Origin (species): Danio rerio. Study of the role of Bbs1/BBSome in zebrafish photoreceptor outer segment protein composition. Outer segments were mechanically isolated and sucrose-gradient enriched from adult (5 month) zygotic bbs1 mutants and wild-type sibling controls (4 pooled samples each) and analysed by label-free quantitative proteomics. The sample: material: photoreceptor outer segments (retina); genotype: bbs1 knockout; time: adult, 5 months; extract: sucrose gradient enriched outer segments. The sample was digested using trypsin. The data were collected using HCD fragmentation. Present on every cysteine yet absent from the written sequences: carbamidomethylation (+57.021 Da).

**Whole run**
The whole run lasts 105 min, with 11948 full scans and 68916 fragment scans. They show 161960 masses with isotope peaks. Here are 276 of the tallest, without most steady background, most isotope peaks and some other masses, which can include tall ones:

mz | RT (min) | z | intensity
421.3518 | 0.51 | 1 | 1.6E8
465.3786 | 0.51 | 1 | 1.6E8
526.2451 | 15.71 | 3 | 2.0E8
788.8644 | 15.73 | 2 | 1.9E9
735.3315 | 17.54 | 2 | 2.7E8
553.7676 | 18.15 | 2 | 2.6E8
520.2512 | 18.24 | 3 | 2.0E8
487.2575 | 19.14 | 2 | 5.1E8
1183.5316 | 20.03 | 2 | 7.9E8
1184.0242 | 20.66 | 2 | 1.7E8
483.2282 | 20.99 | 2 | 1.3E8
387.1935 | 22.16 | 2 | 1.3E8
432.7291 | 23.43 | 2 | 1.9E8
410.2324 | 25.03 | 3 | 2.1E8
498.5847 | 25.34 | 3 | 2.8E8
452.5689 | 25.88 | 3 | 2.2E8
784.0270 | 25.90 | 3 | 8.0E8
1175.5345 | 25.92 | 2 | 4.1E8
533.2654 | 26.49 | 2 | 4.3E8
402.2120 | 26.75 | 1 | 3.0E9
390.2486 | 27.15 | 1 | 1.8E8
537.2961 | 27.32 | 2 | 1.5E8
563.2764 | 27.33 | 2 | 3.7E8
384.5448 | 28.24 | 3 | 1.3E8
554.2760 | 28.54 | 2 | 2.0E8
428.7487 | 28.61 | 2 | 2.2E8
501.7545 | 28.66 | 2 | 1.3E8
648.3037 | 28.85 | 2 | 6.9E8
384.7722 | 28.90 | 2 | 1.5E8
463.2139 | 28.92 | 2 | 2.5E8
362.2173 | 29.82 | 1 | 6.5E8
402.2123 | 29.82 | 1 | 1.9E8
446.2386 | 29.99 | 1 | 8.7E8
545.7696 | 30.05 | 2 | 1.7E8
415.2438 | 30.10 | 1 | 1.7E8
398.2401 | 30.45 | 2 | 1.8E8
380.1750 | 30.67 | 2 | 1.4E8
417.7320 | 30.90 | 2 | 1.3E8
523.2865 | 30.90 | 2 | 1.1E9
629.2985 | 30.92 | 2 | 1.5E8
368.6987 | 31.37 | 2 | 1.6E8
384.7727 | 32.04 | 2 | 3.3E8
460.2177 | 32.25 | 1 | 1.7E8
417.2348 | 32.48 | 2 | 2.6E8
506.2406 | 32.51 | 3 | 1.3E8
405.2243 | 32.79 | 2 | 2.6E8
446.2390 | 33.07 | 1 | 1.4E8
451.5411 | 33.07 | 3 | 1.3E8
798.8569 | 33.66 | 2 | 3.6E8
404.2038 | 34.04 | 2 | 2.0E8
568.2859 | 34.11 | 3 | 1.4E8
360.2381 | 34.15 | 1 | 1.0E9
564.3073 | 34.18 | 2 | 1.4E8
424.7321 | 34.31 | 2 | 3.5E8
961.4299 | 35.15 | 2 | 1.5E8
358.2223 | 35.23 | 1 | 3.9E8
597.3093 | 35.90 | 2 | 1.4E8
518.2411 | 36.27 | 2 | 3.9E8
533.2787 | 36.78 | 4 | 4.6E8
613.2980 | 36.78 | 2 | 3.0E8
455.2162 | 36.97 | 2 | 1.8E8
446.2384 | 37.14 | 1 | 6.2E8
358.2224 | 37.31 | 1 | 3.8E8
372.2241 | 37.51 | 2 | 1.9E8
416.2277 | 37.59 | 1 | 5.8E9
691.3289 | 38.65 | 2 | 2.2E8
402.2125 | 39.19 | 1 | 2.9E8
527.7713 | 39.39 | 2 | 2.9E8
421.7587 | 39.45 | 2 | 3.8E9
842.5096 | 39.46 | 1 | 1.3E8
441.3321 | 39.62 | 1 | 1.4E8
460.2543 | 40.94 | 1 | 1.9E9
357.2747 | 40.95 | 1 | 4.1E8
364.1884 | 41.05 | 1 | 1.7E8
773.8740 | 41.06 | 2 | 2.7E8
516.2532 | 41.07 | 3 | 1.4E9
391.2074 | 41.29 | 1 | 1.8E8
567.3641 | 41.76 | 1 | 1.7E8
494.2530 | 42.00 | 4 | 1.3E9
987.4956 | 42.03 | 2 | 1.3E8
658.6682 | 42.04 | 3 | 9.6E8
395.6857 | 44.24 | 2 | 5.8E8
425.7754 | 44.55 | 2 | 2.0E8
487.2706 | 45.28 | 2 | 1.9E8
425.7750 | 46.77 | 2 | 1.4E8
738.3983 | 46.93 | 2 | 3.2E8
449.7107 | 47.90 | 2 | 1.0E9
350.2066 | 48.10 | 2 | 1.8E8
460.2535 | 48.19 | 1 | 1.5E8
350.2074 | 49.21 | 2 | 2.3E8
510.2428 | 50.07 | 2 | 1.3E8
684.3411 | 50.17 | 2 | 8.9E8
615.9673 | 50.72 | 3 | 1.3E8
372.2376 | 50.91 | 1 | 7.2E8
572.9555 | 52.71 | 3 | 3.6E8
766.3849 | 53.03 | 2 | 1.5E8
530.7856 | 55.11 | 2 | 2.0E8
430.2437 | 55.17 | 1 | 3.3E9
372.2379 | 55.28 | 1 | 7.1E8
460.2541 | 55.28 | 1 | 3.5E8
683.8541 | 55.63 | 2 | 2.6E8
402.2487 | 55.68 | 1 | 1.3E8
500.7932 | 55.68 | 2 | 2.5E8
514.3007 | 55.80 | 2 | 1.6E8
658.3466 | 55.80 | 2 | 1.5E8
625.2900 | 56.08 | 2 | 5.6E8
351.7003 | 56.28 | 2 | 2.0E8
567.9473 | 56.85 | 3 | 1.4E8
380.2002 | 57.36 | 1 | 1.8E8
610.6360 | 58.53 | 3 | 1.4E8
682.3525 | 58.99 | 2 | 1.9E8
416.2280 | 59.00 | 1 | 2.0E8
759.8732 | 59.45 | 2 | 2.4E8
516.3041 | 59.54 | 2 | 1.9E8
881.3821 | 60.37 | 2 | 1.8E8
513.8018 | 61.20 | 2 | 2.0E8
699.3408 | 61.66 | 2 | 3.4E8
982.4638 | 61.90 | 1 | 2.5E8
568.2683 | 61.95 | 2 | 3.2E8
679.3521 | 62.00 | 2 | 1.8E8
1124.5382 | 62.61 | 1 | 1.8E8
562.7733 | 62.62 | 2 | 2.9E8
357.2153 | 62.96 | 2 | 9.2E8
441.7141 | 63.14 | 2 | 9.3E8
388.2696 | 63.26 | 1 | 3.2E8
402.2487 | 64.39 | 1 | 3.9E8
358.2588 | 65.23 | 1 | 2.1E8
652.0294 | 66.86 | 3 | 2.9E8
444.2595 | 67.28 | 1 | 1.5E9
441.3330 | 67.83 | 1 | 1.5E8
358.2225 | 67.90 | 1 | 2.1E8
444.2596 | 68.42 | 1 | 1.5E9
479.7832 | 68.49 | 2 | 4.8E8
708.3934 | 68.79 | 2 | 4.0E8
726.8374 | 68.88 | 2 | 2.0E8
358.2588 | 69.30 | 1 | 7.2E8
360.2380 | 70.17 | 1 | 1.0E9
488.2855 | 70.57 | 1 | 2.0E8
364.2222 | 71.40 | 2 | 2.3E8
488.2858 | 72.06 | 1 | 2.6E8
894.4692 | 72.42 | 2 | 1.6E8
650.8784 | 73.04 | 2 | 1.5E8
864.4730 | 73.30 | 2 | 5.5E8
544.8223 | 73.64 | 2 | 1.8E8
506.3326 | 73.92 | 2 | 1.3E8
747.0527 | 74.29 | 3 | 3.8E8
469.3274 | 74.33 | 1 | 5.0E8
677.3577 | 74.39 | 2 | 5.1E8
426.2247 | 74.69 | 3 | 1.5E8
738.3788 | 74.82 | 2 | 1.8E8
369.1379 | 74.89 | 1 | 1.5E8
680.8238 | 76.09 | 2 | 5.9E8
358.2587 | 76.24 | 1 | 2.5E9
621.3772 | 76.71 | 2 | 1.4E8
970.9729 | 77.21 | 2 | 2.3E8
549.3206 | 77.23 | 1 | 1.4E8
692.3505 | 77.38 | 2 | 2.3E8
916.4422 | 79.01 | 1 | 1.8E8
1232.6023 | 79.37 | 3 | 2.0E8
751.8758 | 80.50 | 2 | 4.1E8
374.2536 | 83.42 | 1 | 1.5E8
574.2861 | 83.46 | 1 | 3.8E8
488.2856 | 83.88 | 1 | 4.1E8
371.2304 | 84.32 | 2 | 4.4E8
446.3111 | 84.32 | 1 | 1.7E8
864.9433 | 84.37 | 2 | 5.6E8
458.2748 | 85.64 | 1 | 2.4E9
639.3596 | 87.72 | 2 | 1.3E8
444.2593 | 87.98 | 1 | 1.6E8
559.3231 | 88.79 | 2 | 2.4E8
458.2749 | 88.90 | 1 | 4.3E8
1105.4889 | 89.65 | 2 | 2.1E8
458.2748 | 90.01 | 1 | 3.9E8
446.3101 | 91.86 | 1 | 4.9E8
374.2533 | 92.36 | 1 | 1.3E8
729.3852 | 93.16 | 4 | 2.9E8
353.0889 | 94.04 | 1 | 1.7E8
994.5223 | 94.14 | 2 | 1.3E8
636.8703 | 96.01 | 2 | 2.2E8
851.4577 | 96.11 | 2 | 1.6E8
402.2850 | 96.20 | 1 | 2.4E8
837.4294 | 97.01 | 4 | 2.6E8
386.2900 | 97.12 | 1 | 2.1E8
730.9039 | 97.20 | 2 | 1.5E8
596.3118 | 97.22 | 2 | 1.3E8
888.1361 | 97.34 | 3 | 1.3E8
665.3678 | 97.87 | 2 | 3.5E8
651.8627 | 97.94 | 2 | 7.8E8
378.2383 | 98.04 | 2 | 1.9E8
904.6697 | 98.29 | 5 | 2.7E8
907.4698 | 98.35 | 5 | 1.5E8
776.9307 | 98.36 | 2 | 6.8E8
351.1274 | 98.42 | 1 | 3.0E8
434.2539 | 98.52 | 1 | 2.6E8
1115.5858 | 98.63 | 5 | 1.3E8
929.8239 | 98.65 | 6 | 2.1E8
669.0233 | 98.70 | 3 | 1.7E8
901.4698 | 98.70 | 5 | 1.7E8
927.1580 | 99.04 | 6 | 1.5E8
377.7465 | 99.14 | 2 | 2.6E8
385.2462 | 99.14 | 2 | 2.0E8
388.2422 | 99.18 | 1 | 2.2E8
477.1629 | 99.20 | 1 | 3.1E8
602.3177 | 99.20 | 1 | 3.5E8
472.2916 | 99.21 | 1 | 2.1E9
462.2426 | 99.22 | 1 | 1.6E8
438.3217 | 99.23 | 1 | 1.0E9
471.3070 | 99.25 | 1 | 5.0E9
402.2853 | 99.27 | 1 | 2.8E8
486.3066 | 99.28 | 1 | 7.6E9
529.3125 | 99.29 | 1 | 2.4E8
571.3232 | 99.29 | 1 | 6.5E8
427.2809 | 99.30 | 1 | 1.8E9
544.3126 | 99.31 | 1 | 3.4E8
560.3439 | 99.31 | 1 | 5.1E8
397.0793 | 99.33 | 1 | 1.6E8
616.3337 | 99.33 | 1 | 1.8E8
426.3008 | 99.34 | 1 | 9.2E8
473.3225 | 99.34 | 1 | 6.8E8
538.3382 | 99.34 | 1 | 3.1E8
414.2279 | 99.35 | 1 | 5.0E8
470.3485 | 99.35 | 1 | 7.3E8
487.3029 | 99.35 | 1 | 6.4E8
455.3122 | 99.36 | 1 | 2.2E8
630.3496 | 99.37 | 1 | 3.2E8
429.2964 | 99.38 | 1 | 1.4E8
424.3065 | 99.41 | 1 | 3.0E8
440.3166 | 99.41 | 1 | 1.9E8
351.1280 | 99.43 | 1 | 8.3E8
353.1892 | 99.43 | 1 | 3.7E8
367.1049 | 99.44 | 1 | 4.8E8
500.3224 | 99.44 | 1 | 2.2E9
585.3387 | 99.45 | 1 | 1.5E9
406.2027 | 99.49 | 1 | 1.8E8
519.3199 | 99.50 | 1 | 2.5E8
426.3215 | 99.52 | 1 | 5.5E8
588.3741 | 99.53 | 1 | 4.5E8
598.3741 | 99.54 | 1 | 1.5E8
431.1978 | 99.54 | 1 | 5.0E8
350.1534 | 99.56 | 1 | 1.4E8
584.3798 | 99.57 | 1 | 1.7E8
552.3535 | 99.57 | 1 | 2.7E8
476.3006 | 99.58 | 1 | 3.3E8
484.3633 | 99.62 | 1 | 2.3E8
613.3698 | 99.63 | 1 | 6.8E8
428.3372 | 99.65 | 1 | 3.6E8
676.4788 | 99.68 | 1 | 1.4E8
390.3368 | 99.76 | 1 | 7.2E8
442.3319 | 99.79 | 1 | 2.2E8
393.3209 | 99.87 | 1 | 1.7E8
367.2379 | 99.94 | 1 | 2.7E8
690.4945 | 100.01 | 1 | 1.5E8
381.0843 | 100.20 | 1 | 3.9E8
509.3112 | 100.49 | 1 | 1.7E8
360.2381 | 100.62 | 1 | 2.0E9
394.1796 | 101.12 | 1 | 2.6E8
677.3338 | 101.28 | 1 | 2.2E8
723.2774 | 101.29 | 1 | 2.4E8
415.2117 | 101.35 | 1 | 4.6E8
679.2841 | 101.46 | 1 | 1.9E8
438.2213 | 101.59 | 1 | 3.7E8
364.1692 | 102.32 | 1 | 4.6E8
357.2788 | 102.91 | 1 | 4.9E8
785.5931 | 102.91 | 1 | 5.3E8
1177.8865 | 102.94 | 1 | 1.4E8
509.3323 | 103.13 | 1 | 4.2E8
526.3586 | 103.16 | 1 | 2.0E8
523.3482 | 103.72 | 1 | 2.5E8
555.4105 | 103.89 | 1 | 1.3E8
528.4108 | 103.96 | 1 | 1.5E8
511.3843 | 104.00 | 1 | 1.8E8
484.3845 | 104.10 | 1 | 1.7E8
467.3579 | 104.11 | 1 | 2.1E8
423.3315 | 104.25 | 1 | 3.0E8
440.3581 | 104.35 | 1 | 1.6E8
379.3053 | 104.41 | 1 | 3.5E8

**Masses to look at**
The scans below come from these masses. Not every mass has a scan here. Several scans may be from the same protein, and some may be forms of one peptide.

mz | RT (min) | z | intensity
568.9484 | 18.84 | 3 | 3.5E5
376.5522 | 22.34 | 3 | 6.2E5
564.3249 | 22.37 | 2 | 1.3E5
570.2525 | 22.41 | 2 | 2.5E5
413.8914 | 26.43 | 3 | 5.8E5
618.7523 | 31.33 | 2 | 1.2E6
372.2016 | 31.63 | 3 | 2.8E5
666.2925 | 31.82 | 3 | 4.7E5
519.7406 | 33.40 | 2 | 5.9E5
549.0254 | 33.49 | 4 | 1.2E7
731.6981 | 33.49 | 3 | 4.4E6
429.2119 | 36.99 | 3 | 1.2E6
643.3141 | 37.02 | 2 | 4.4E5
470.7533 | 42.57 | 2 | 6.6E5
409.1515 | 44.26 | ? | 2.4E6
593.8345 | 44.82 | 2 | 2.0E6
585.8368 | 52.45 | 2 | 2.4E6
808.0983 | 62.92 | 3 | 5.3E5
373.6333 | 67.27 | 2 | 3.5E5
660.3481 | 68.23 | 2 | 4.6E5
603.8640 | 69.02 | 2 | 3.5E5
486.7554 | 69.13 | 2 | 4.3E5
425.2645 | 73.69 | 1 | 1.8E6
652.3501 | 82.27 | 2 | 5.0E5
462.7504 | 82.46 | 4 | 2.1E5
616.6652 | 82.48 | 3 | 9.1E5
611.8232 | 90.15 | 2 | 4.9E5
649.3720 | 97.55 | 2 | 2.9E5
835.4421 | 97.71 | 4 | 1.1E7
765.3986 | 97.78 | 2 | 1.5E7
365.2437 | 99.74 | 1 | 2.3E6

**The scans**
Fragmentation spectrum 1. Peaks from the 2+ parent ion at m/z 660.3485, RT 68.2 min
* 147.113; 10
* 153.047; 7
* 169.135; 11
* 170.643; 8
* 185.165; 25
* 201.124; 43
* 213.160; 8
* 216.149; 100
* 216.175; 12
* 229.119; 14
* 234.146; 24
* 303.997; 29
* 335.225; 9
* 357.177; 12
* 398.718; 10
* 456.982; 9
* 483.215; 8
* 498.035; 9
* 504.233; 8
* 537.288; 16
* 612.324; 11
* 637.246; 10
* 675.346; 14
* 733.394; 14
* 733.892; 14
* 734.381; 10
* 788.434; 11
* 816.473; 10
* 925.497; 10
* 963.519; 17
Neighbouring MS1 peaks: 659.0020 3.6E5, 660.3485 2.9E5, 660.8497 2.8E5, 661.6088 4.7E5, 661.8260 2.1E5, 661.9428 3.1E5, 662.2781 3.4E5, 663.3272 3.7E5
ID: DIQM[Oxidation]LQEVISK
Match probability: 99%
Peak annotations: y1+ at 147.11, a2+ at 201.12, b2+ at 229.12, y2+ at 234.15, b3+ at 357.18, y9-H2O++ at 537.29, y8+ at 963.52

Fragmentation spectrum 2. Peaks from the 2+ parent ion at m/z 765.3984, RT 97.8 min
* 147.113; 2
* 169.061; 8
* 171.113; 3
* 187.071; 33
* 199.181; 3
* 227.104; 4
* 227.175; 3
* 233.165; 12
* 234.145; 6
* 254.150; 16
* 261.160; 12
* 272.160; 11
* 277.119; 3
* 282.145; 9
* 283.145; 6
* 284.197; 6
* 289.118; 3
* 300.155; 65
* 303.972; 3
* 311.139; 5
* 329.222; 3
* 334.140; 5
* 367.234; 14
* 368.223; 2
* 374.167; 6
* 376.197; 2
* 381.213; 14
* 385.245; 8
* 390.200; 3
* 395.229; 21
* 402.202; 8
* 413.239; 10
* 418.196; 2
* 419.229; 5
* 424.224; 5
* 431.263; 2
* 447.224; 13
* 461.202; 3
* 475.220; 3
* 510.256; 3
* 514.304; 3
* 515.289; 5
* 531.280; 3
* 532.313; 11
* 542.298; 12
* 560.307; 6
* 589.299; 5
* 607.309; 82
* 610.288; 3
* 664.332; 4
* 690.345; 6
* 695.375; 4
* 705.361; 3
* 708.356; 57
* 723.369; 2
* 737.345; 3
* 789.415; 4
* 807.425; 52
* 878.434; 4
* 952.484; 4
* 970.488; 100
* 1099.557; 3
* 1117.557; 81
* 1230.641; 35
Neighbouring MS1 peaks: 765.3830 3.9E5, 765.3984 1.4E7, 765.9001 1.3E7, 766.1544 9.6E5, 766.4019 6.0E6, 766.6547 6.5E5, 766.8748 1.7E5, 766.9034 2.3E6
ID: EGILFYVTPEFSK
Match probability: 99%
Peak annotations: y1+ at 147.11, b2-H2O+ at 169.06, internal GI at 171.11, b2+ at 187.07, internal IL-CO at 199.18, internal PE at 227.10, internal IL at 227.18, internal LF-CO at 233.17, y2+ at 234.15, internal LF at 261.16, a3+ at 272.16, internal EF at 277.12, b3-H2O+ at 282.15, internal FY-CO at 283.15, internal GIL at 284.20, b3+ at 300.16, internal FY at 311.14, y3+ at 381.21, a4+ at 385.25, b4-H2O+ at 395.23, b4+ at 413.24, internal LFY at 424.22, internal GILF at 431.26, internal PEFS at 461.20, internal TPEF at 475.22, y4+ at 510.26, a5+ at 532.31, b5-H2O+ at 542.30, b5+ at 560.31, y5-H2O+ at 589.30, y5+ at 607.31, y6-H2O+ at 690.35, a6+ at 695.38, b6-H2O+ at 705.36, y6+ at 708.36, b6+ at 723.37, y7-H2O+ at 789.42, y7+ at 807.43, y8-H2O+ at 952.48, y8+ at 970.49, y9+ at 1117.56, y10+ at 1230.64

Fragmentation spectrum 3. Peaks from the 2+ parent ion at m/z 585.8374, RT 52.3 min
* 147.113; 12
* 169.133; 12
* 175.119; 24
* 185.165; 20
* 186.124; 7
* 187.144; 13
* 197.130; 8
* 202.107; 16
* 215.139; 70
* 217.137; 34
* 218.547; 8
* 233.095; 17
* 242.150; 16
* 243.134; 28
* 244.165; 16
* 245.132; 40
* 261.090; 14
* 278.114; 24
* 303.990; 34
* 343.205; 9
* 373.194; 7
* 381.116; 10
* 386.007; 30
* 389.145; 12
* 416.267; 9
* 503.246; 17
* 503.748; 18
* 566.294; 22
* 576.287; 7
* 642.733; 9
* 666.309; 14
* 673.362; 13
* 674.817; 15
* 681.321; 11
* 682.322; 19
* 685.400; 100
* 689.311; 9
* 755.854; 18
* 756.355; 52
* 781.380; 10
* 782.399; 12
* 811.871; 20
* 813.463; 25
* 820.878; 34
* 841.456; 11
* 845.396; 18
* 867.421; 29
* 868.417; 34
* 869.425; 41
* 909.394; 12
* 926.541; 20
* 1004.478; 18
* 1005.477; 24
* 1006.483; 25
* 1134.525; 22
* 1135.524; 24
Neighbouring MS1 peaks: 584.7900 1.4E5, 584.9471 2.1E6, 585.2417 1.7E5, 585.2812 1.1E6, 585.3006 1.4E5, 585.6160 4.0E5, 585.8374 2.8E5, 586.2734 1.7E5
ID: IMIQPTAAAVR
Match probability: 99%
Peak annotations: y1+ at 175.12, a2+ at 217.14, internal AAV at 242.15, b2+ at 245.13, y7++ at 343.21, internal MIQ at 373.19, y4+ at 416.27, b5-NH3+ at 566.29, y7+ at 685.40, y8+ at 813.46, y9+ at 926.54

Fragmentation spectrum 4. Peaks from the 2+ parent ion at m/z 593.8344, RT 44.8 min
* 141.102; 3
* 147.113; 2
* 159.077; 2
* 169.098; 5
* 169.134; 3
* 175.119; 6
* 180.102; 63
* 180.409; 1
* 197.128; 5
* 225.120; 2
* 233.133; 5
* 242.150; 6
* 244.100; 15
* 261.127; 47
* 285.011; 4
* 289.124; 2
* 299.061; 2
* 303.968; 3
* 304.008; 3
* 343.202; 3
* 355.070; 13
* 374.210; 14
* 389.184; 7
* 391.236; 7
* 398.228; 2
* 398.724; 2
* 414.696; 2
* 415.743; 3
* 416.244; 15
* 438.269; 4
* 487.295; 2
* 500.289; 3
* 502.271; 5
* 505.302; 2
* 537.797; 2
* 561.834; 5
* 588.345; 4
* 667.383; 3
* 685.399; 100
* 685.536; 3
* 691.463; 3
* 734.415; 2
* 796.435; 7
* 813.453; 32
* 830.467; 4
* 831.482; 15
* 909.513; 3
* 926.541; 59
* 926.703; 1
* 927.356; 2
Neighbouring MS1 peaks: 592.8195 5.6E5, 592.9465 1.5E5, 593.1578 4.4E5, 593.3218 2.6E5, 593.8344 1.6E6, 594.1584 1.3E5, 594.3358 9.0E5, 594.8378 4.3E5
Relative to scan 3, the neutral mass is about 15.99 Da heavier. Recurring here: that scan's y1+, y7+, y7++, y8+ and y9+. Shifted by that mass: scan 3's b2+ to 261.13.
ID: IM[Oxidation]IQPTAAAVR
Match probability: 99%
Peak annotations: y1+ at 175.12, b2-CH4SO+ at 197.13, a2+ at 233.13, internal IQ at 242.15, b2+ at 261.13, y7++ at 343.20, b3+ at 374.21, internal M[Oxidation]IQ at 389.18, y8-H2O++ at 398.23, b4-CH4SO+ at 438.27, y5+ at 487.30, b4+ at 502.27, precursor-CH4SO++ at 561.83, y6+ at 588.35, y7-H2O+ at 667.38, y7+ at 685.40, y8-NH3+ at 796.44, y8+ at 813.45, y9-NH3+ at 909.51, y9+ at 926.54

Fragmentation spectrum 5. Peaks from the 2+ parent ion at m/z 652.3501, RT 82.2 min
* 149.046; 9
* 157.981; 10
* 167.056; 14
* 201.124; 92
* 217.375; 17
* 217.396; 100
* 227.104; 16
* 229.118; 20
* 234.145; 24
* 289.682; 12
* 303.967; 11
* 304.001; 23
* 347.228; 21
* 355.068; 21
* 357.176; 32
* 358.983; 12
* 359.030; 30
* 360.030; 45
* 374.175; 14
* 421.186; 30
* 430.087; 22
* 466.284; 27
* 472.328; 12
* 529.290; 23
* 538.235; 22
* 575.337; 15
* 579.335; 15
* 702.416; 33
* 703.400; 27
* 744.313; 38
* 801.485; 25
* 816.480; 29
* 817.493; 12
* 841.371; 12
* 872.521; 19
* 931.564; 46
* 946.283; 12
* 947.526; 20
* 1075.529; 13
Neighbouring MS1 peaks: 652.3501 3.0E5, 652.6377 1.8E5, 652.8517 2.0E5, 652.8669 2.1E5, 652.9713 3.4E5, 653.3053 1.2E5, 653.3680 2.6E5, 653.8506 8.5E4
Relative to scan 1, this peptide measures about 16.00 Da lighter. Recurring here: scan 1's b2+, b3+ and y2+. Moved by the same mass: that scan's y8+ to 947.53.
ID: DIQMLQEVISK
Match probability: 99%
Peak annotations: a2+ at 201.12, b2+ at 229.12, y2+ at 234.15, y3+ at 347.23, b3+ at 357.18, y9-H2O++ at 529.29, y5+ at 575.34, y6+ at 703.40, y7+ at 816.48, b7-NH3+ at 841.37, y8+ at 947.53

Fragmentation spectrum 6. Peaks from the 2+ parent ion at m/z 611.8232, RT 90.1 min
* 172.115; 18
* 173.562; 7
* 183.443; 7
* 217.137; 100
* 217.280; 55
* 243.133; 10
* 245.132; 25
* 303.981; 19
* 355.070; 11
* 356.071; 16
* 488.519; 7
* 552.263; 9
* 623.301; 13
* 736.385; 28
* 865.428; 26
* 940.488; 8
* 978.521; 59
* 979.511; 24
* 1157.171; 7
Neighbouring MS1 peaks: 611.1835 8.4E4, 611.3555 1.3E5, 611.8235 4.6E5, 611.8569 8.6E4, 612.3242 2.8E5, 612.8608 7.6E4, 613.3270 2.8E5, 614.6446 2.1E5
ID: MILELAEFEK
Match probability: 99%
Peak annotations: a2+ at 217.14, internal LE at 243.13, b2+ at 245.13, y4+ at 552.26, y5+ at 623.30, y6+ at 736.39, y7+ at 865.43, y8+ at 978.52

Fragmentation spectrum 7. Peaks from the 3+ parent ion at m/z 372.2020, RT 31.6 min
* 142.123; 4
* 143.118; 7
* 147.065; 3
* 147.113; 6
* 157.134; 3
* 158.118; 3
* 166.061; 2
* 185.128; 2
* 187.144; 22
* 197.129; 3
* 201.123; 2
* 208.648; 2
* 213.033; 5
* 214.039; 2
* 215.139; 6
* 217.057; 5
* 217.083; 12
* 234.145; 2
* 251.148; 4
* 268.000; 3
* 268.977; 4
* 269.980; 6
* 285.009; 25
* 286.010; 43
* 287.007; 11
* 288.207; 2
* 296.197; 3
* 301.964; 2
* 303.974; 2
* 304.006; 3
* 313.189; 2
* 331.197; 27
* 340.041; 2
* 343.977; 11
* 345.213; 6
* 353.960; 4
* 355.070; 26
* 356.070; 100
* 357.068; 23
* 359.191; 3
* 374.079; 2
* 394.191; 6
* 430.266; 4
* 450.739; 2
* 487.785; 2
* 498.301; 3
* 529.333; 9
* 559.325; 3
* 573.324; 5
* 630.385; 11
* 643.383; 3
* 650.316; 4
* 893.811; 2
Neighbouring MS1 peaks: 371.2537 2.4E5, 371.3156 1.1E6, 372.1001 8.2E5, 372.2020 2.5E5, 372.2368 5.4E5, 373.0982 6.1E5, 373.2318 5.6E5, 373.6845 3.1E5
ID: TILHYQPDK
Match probability: 70%
Other possibilities: other (30%)
Peak annotations: y1+ at 147.11, a2+ at 187.14, b2-H2O+ at 197.13, b2+ at 215.14, y3+ at 359.19, y6++ at 394.19, y7++ at 450.74, y5+ at 650.32
Probably mixed in: LTVVPSK, charge 2, m/z 372.24; its peaks: y2+ at 234.15, y3+ at 331.20, y4+ at 430.27, y5+ at 529.33, y6+ at 630.39

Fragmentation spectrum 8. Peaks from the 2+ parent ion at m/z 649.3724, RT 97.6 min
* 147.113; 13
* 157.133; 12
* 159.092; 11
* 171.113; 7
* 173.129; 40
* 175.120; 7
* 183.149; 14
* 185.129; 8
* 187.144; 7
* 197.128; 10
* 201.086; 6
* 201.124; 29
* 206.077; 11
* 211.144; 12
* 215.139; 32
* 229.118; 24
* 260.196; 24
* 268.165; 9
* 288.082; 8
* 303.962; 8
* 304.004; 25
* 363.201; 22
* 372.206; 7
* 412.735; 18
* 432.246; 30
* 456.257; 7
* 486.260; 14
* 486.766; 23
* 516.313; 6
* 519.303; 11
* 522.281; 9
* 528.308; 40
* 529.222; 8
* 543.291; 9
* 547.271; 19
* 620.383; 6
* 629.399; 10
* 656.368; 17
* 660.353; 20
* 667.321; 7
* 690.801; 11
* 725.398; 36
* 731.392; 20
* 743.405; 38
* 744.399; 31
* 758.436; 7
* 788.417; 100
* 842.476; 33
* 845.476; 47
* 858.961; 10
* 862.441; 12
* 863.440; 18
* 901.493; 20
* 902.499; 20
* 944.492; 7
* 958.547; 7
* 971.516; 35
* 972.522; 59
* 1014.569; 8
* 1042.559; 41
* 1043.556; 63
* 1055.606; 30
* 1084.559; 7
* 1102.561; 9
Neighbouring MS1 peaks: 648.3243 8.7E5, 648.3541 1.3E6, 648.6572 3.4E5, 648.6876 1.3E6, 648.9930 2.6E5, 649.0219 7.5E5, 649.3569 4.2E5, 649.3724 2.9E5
ID: EIPLSEILEVR
Match probability: 95%
Peak annotations: y1+ at 175.12, a2+ at 215.14, y4+ at 516.31, y9-H2O++ at 519.30, y9++ at 528.31, y5+ at 629.40, y6+ at 758.44, y7+ at 845.48, y8+ at 958.55, y9+ at 1055.61
Probably mixed in: RGIESLSVEALGALDGDLK, charge 3, m/z 648.35; its peaks: y1+ at 147.11, y2+ at 260.20, y4+ at 432.25, b4+ at 456.26, b5+ at 543.29, y5+ at 547.27, b6+ at 656.37, y6+ at 660.35, y7+ at 731.39, b7+ at 743.41, y8+ at 788.42, b8+ at 842.48, y9+ at 901.49, b9+ at 971.52

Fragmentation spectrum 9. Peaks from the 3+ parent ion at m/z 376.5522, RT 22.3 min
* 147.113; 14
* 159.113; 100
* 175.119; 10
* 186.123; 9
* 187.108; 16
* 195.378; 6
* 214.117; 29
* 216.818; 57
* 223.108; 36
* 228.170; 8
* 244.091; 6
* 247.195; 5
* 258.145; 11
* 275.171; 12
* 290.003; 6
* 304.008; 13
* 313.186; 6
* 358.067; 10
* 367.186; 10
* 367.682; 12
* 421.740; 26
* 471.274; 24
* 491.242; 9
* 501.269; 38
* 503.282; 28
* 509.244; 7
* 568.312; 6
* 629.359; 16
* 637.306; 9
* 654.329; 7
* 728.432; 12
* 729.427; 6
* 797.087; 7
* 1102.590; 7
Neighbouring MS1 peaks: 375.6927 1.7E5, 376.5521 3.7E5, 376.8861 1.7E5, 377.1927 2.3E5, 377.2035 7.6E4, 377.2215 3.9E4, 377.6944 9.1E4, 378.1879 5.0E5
ID: SVVNVKPEQK
Match probability: 99%
Peak annotations: y1+ at 147.11, a2+ at 159.11, internal VN-CO at 186.12, b2+ at 187.11, internal VN at 214.12, internal VK at 228.17, y2-NH3+ at 258.15, y2+ at 275.17, internal VVN at 313.19, y7++ at 421.74, y8++ at 471.27, y4+ at 501.27, y5+ at 629.36, y6+ at 728.43

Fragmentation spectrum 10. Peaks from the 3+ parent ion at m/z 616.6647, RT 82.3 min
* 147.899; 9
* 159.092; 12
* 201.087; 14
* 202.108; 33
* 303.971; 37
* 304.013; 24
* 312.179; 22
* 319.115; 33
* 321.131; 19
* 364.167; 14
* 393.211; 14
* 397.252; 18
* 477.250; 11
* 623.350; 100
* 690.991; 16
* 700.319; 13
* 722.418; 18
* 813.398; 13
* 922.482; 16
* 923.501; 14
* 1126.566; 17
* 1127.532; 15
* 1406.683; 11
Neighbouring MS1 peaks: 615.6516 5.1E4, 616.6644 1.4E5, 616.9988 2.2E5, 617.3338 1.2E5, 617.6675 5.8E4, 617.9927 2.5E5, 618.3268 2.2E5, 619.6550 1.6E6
ID: NPFFHGIIAEVPEHLK
Match probability: 90%
Peak annotations: internal AE at 201.09, y5++ at 312.18, y3+ at 397.25, y5+ at 623.35, b6+ at 700.32, y6+ at 722.42, b7+ at 813.40, b10+ at 1126.57

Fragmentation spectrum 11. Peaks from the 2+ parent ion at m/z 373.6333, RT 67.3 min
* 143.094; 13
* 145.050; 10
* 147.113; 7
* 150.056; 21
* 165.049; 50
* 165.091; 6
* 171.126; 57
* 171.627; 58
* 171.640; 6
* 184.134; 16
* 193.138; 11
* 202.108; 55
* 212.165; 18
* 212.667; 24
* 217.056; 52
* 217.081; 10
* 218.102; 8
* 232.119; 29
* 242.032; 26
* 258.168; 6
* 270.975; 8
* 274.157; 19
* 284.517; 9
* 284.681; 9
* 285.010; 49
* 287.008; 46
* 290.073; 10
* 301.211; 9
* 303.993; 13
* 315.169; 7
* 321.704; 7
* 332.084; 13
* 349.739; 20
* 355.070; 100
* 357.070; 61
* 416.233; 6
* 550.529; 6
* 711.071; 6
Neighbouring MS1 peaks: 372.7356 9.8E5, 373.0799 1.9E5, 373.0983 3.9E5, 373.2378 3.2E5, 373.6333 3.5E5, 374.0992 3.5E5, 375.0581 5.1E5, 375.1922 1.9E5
ID: no confident match

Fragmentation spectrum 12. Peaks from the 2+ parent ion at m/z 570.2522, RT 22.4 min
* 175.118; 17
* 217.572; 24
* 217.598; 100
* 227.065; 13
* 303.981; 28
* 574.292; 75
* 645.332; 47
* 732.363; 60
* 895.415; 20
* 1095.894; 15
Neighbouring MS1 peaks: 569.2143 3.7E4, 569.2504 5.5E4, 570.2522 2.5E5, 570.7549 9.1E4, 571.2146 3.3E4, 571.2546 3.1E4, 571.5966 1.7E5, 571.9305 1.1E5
ID: EDYSAGENVR
Match probability: 99%
Peak annotations: y1+ at 175.12, b2-H2O+ at 227.07, y5+ at 574.29, y6+ at 645.33, y7+ at 732.36, y8+ at 895.42

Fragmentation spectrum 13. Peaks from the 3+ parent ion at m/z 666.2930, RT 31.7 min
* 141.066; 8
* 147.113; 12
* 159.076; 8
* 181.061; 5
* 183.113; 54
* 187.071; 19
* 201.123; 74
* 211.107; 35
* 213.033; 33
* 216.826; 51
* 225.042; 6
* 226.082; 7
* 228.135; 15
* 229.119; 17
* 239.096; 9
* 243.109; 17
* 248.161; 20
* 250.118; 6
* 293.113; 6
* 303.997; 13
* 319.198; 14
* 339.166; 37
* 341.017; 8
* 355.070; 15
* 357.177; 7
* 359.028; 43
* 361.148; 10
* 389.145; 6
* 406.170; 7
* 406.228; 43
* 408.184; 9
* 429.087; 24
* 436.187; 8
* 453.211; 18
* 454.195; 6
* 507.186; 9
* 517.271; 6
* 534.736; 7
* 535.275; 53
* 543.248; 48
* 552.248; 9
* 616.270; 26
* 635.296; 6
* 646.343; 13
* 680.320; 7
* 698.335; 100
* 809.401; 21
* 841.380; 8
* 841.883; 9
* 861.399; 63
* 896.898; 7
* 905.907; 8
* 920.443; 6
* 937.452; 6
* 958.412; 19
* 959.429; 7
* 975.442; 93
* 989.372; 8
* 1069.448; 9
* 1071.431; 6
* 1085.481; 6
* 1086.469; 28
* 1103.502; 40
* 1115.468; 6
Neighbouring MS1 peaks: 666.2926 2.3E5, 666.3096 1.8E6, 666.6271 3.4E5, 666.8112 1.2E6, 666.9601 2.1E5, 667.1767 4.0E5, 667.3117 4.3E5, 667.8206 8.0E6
ID: ADEDGDKEEAQYEELQK
Match probability: 90%
Peak annotations: y1+ at 147.11, a2+ at 159.08, b2+ at 187.07, y5+ at 646.34, y6+ at 809.40, y14++ at 841.38, y14++ 13C at 841.88, y15-H2O++ at 896.90, y15++ at 905.91, y7-NH3+ at 920.44, y7+ at 937.45, b9+ at 989.37
Probably mixed in: EVQNYYESATK, charge 2, m/z 666.31; its peaks: b2+ at 229.12, y2+ at 248.16, y3+ at 319.20, b3+ at 357.18, y4+ at 406.23, y5+ at 535.28, y6+ at 698.34, y7+ at 861.40, y8+ at 975.44, y9+ at 1103.50

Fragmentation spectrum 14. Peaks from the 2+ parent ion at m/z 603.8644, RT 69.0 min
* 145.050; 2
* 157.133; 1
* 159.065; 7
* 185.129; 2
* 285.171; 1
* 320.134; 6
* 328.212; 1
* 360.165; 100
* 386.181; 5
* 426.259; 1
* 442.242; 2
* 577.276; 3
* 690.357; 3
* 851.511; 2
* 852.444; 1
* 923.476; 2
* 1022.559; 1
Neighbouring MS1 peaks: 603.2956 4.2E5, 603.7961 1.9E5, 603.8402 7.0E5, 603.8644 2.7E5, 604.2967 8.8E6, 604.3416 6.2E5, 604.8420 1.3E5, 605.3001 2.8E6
ID: EILPQAPIAVR
Match probability: 60%
Other possibilities: other (40%)
Peak annotations: y8++ at 426.26, y8+ at 851.51

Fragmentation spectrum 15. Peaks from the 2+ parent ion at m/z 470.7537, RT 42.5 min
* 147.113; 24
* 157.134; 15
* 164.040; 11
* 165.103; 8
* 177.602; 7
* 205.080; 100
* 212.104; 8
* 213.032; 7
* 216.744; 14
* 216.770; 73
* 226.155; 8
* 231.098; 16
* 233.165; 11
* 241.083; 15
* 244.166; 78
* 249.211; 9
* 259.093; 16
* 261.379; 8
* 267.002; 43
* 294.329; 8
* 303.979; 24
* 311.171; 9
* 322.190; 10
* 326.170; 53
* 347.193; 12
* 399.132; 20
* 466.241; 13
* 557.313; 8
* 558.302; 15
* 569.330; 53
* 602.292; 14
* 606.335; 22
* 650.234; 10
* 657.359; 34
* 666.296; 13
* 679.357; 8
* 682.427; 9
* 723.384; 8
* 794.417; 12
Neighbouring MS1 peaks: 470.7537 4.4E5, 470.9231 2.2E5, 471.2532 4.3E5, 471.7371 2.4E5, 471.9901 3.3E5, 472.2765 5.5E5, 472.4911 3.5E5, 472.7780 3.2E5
ID: EEIPLDPK
Match probability: 80%
Other possibilities: other (20%)
Peak annotations: y1+ at 147.11, y2-H2O+ at 226.16, a2+ at 231.10, b2-H2O+ at 241.08, y2+ at 244.17, b2+ at 259.09, internal PLD at 326.17, y5+ at 569.33, y7-NH3+ at 794.42

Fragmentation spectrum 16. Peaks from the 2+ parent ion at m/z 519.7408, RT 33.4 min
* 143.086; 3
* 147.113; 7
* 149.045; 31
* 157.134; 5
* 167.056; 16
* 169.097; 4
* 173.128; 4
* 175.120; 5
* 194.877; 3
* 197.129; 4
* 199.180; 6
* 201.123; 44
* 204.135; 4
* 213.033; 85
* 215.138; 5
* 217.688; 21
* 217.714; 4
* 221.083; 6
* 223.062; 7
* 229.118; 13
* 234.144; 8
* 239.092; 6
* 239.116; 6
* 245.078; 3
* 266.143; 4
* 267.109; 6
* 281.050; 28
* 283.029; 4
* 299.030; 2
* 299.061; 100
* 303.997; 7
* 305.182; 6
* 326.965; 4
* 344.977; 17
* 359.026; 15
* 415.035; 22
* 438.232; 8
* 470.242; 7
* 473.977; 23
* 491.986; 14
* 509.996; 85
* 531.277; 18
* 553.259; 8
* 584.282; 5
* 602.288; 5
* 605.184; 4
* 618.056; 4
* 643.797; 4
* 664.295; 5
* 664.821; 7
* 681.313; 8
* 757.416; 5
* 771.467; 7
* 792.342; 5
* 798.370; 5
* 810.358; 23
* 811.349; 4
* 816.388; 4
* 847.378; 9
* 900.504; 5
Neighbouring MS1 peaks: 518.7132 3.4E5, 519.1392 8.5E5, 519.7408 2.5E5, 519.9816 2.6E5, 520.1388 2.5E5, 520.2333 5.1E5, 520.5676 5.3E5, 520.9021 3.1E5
ID: DLEQDGFSK
Match probability: 99%
Peak annotations: y1+ at 147.11, a2+ at 201.12, b2+ at 229.12, y2+ at 234.14, y4+ at 438.23, y5+ at 553.26, y6-NH3+ at 664.30, y6+ at 681.31, y7-H2O+ at 792.34, y7+ at 810.36

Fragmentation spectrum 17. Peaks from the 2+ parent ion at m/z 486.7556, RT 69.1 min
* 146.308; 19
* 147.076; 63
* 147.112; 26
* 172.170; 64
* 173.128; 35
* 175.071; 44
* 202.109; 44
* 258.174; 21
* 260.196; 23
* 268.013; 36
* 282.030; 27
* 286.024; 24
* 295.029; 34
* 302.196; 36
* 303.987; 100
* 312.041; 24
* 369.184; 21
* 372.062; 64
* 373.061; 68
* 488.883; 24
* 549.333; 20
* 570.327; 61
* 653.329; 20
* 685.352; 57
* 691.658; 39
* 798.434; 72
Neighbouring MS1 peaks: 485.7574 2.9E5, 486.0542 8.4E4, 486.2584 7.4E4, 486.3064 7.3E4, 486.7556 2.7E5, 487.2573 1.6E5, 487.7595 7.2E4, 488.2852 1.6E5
ID: SSLDFYLK
Match probability: 99%
Peak annotations: a2+ at 147.08, y1+ at 147.11, b2+ at 175.07, y2+ at 260.20, y4+ at 570.33, y5+ at 685.35, y6+ at 798.43

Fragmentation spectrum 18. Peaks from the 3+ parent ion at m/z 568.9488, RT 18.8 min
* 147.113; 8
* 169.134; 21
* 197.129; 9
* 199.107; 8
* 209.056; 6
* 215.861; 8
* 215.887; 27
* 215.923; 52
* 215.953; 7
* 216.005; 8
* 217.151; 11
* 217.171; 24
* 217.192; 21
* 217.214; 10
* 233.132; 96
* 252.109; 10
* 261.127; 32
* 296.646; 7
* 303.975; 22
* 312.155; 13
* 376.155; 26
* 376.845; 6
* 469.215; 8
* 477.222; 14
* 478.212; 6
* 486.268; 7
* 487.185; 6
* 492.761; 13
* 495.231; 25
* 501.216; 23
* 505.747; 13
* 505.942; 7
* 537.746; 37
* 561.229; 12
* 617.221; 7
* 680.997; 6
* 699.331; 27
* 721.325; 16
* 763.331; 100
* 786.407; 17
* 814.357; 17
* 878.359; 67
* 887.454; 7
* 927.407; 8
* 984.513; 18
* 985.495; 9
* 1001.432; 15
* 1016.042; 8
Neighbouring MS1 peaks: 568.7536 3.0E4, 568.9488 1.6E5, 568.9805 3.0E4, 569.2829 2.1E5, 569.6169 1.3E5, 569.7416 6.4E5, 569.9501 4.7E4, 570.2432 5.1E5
ID: HNGSVPEPTTAQTHTK
Match probability: 99%
Peak annotations: y1+ at 147.11, b2+ at 252.11, b6++ at 296.65, b5-H2O+ at 477.22, y4+ at 486.27, y9++ at 492.76, b5+ at 495.23, b11-NH3++ at 537.75, b7+ at 721.33, y7+ at 786.41, y8+ at 887.45, y9+ at 984.51

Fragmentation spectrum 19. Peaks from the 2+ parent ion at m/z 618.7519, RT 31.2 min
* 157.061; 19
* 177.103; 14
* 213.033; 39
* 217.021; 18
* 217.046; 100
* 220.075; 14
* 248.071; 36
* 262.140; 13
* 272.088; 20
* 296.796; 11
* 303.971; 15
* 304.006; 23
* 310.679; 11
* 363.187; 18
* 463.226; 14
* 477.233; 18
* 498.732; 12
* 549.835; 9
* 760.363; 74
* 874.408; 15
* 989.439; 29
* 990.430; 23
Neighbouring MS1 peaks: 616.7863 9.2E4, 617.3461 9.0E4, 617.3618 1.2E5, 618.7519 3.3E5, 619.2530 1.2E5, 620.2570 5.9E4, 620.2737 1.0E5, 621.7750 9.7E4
ID: SCDNPWNTDK
Match probability: 99%
Peak annotations: a2+ at 220.08, b2+ at 248.07, y2+ at 262.14, y3+ at 363.19, y4+ at 477.23, y6+ at 760.36, y7+ at 874.41, y8+ at 989.44

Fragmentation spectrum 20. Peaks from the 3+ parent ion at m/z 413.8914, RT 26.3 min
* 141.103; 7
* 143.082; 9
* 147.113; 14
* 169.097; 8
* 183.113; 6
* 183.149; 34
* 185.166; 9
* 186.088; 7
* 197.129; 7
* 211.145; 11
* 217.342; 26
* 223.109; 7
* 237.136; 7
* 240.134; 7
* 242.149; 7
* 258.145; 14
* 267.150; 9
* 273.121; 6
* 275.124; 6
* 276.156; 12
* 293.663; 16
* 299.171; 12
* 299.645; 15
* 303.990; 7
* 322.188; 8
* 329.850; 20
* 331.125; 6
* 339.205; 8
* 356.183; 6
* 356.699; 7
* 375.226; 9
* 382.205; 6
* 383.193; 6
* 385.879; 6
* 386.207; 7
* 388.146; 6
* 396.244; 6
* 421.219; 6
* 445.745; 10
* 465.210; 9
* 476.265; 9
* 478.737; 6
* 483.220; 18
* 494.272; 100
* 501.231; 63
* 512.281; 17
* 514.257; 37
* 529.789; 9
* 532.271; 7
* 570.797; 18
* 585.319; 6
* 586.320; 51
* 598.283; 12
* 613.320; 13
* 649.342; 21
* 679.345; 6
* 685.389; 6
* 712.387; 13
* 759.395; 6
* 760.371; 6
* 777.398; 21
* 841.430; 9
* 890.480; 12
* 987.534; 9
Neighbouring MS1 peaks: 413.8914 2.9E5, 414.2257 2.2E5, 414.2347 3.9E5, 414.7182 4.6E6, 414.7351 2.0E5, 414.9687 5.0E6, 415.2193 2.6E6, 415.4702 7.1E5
ID: VLAHRPDEFR
Match probability: 90%
Peak annotations: a2+ at 185.17, y4-NH3++ at 275.12, y2+ at 322.19, y7++ at 478.74, y8++ at 514.26, y9++ at 570.80
Probably mixed in: LGQSDPAPLQHHVEK, charge 4, m/z 414.72; its peaks: y1+ at 147.11, y2+ at 276.16, b3+ at 299.17, y3+ at 375.23, b5+ at 501.23, y4+ at 512.28, b6+ at 598.28, y5+ at 649.34, y6+ at 777.40, y7+ at 890.48, y8+ at 987.53

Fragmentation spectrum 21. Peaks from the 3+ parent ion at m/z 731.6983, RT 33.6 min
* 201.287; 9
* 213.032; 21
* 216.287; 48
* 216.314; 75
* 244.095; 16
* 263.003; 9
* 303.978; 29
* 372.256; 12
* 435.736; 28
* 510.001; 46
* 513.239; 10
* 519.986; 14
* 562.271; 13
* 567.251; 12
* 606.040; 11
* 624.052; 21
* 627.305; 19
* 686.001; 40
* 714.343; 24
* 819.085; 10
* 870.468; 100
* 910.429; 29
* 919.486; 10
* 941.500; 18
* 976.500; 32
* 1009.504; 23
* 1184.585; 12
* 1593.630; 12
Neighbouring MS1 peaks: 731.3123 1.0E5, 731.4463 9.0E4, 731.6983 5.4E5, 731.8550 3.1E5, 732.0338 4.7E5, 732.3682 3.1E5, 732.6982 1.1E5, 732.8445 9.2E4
ID: ASDGHVLTEVNEAPTANDKPK
Match probability: 90%
Peak annotations: y3+ at 372.26, y8++ at 435.74, b11++ at 562.27, b6+ at 567.25, internal PTANDK at 627.31, y8+ at 870.47, b9+ at 910.43, y9+ at 941.50, b10+ at 1009.50, y11+ at 1184.59

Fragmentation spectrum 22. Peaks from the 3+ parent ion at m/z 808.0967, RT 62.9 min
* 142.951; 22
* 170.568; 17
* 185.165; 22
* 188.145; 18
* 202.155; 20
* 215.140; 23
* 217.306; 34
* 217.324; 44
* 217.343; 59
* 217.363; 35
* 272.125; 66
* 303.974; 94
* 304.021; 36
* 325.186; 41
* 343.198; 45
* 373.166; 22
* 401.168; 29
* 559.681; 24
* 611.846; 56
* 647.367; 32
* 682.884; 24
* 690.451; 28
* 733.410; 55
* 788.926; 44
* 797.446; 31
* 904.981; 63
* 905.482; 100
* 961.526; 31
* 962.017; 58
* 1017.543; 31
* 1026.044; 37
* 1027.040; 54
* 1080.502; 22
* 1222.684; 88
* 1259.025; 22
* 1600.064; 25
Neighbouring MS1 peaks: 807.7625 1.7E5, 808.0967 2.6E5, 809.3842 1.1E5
ID: VDGVELSQQTAAPQAHTSVITIR as its M+1 isotope
Match probability: 90%
Peak annotations: b3+ at 272.13, internal DGVE at 401.17, y11++ at 611.85, y12++ at 647.37, y13++ at 682.88, y14++ at 733.41, y15-NH3++ at 788.93, y15++ at 797.45, y17++ at 904.98, y17++ 13C at 905.48, y18++ at 961.53, y19-NH3++ at 1017.54, y19++ at 1026.04, y11+ at 1222.68

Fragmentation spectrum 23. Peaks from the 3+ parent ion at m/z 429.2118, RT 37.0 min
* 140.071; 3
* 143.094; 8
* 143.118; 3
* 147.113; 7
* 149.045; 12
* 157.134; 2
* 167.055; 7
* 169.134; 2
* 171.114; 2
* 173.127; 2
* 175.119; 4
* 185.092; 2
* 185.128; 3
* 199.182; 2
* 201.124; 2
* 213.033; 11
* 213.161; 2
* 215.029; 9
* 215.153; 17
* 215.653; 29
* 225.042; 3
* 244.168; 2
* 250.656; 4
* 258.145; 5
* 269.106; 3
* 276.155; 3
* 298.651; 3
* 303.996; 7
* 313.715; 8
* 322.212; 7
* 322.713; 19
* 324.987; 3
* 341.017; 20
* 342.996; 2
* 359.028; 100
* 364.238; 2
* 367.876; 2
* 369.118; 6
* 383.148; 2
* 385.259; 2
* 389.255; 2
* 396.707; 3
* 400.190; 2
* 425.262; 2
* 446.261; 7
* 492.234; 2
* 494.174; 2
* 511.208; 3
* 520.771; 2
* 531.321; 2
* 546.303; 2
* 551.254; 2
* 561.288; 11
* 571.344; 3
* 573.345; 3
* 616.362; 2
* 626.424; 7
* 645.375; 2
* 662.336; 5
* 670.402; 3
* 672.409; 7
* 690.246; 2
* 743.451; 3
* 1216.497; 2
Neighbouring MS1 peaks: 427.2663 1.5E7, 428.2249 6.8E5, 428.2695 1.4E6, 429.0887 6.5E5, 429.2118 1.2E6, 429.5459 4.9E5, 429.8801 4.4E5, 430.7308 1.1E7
ID: NMHQLTDGLEK
Match probability: 90%
Peak annotations: y1+ at 147.11, y2-H2O+ at 258.15, y2+ at 276.16, b3+ at 383.15, y4+ at 446.26, b4+ at 511.21, y9++ at 520.77, y5+ at 561.29, y6+ at 662.34

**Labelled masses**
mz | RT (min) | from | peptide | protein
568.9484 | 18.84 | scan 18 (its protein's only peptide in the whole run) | HNGSVPEPTTAQTHTK | tmem38b (rests on one peptide)
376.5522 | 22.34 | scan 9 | SVVNVKPEQK | cdc37
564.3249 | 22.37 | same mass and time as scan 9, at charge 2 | SVVNVKPEQK | cdc37
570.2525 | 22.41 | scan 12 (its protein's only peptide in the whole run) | EDYSAGENVR | rnf126 (rests on one peptide)
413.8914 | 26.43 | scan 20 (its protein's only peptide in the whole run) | VLAHRPDEFR | si:ch211-175m2.5 (rests on one peptide)
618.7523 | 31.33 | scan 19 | SCDNPWNTDK | slc6a1b
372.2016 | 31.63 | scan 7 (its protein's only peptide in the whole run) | TILHYQPDK (uncertain) | sc:d189, if the peptide is right (rests on one peptide)
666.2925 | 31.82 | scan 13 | ADEDGDKEEAQYEELQK | cdc37
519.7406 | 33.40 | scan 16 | DLEQDGFSK | sat2a.1
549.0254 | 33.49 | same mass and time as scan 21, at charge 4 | ASDGHVLTEVNEAPTANDKPK | slc6a1b
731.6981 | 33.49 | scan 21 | ASDGHVLTEVNEAPTANDKPK | slc6a1b
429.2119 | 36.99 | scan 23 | NMHQLTDGLEK | slc6a1b
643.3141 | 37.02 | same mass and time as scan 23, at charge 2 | NMHQLTDGLEK | slc6a1b
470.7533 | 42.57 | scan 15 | EEIPLDPK (uncertain) | jam3b, if the peptide is right
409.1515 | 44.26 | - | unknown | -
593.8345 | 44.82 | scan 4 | IM[Oxidation]IQPTAAAVR | slc6a1b
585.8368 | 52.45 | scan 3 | IMIQPTAAAVR | slc6a1b
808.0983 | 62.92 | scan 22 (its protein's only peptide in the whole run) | VDGVELSQQTAAPQAHTSVITIR as its M+1 isotope | sc:d189 (rests on one peptide)
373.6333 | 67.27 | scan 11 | unknown | -
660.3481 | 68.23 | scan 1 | DIQM[Oxidation]LQEVISK | cdc37
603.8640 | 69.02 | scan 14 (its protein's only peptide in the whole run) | EILPQAPIAVR (uncertain) | echdc2, if the peptide is right (rests on one peptide)
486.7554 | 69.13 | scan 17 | SSLDFYLK | sat2a.1
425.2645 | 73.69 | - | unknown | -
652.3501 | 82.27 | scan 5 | DIQMLQEVISK | cdc37
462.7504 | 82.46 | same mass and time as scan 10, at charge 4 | NPFFHGIIAEVPEHLK | sat2a.1
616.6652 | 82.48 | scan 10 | NPFFHGIIAEVPEHLK | sat2a.1
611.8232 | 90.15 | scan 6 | MILELAEFEK | sat2a.1
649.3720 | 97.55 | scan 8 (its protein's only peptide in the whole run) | EIPLSEILEVR | prkd2 (rests on one peptide)
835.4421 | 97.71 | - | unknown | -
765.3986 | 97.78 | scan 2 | EGILFYVTPEFSK | slc6a1b
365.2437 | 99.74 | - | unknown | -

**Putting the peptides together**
- Scans 1, 5, 9 and 13: 3 peptides of Hsp90 co-chaperone Cdc37 (cdc37, Q7ZV56). These scans cover residues 128-137, 313-323 and 348-364 of its 367 residues.
- Scans 2, 3, 4, 19, 21 and 23: 5 peptides of Transporter (slc6a1b, Q5U3E5). These scans cover residues 8-28, 162-171, 195-205, 265-277 and 568-578 of its 600 residues.
- Scans 6, 10, 16 and 17: 4 peptides of Thialysine N-epsilon-acetyltransferase (sat2a.1, A0AC58G3Y1). These scans cover residues 19-28, 39-63 and 134-141 of its 171 residues.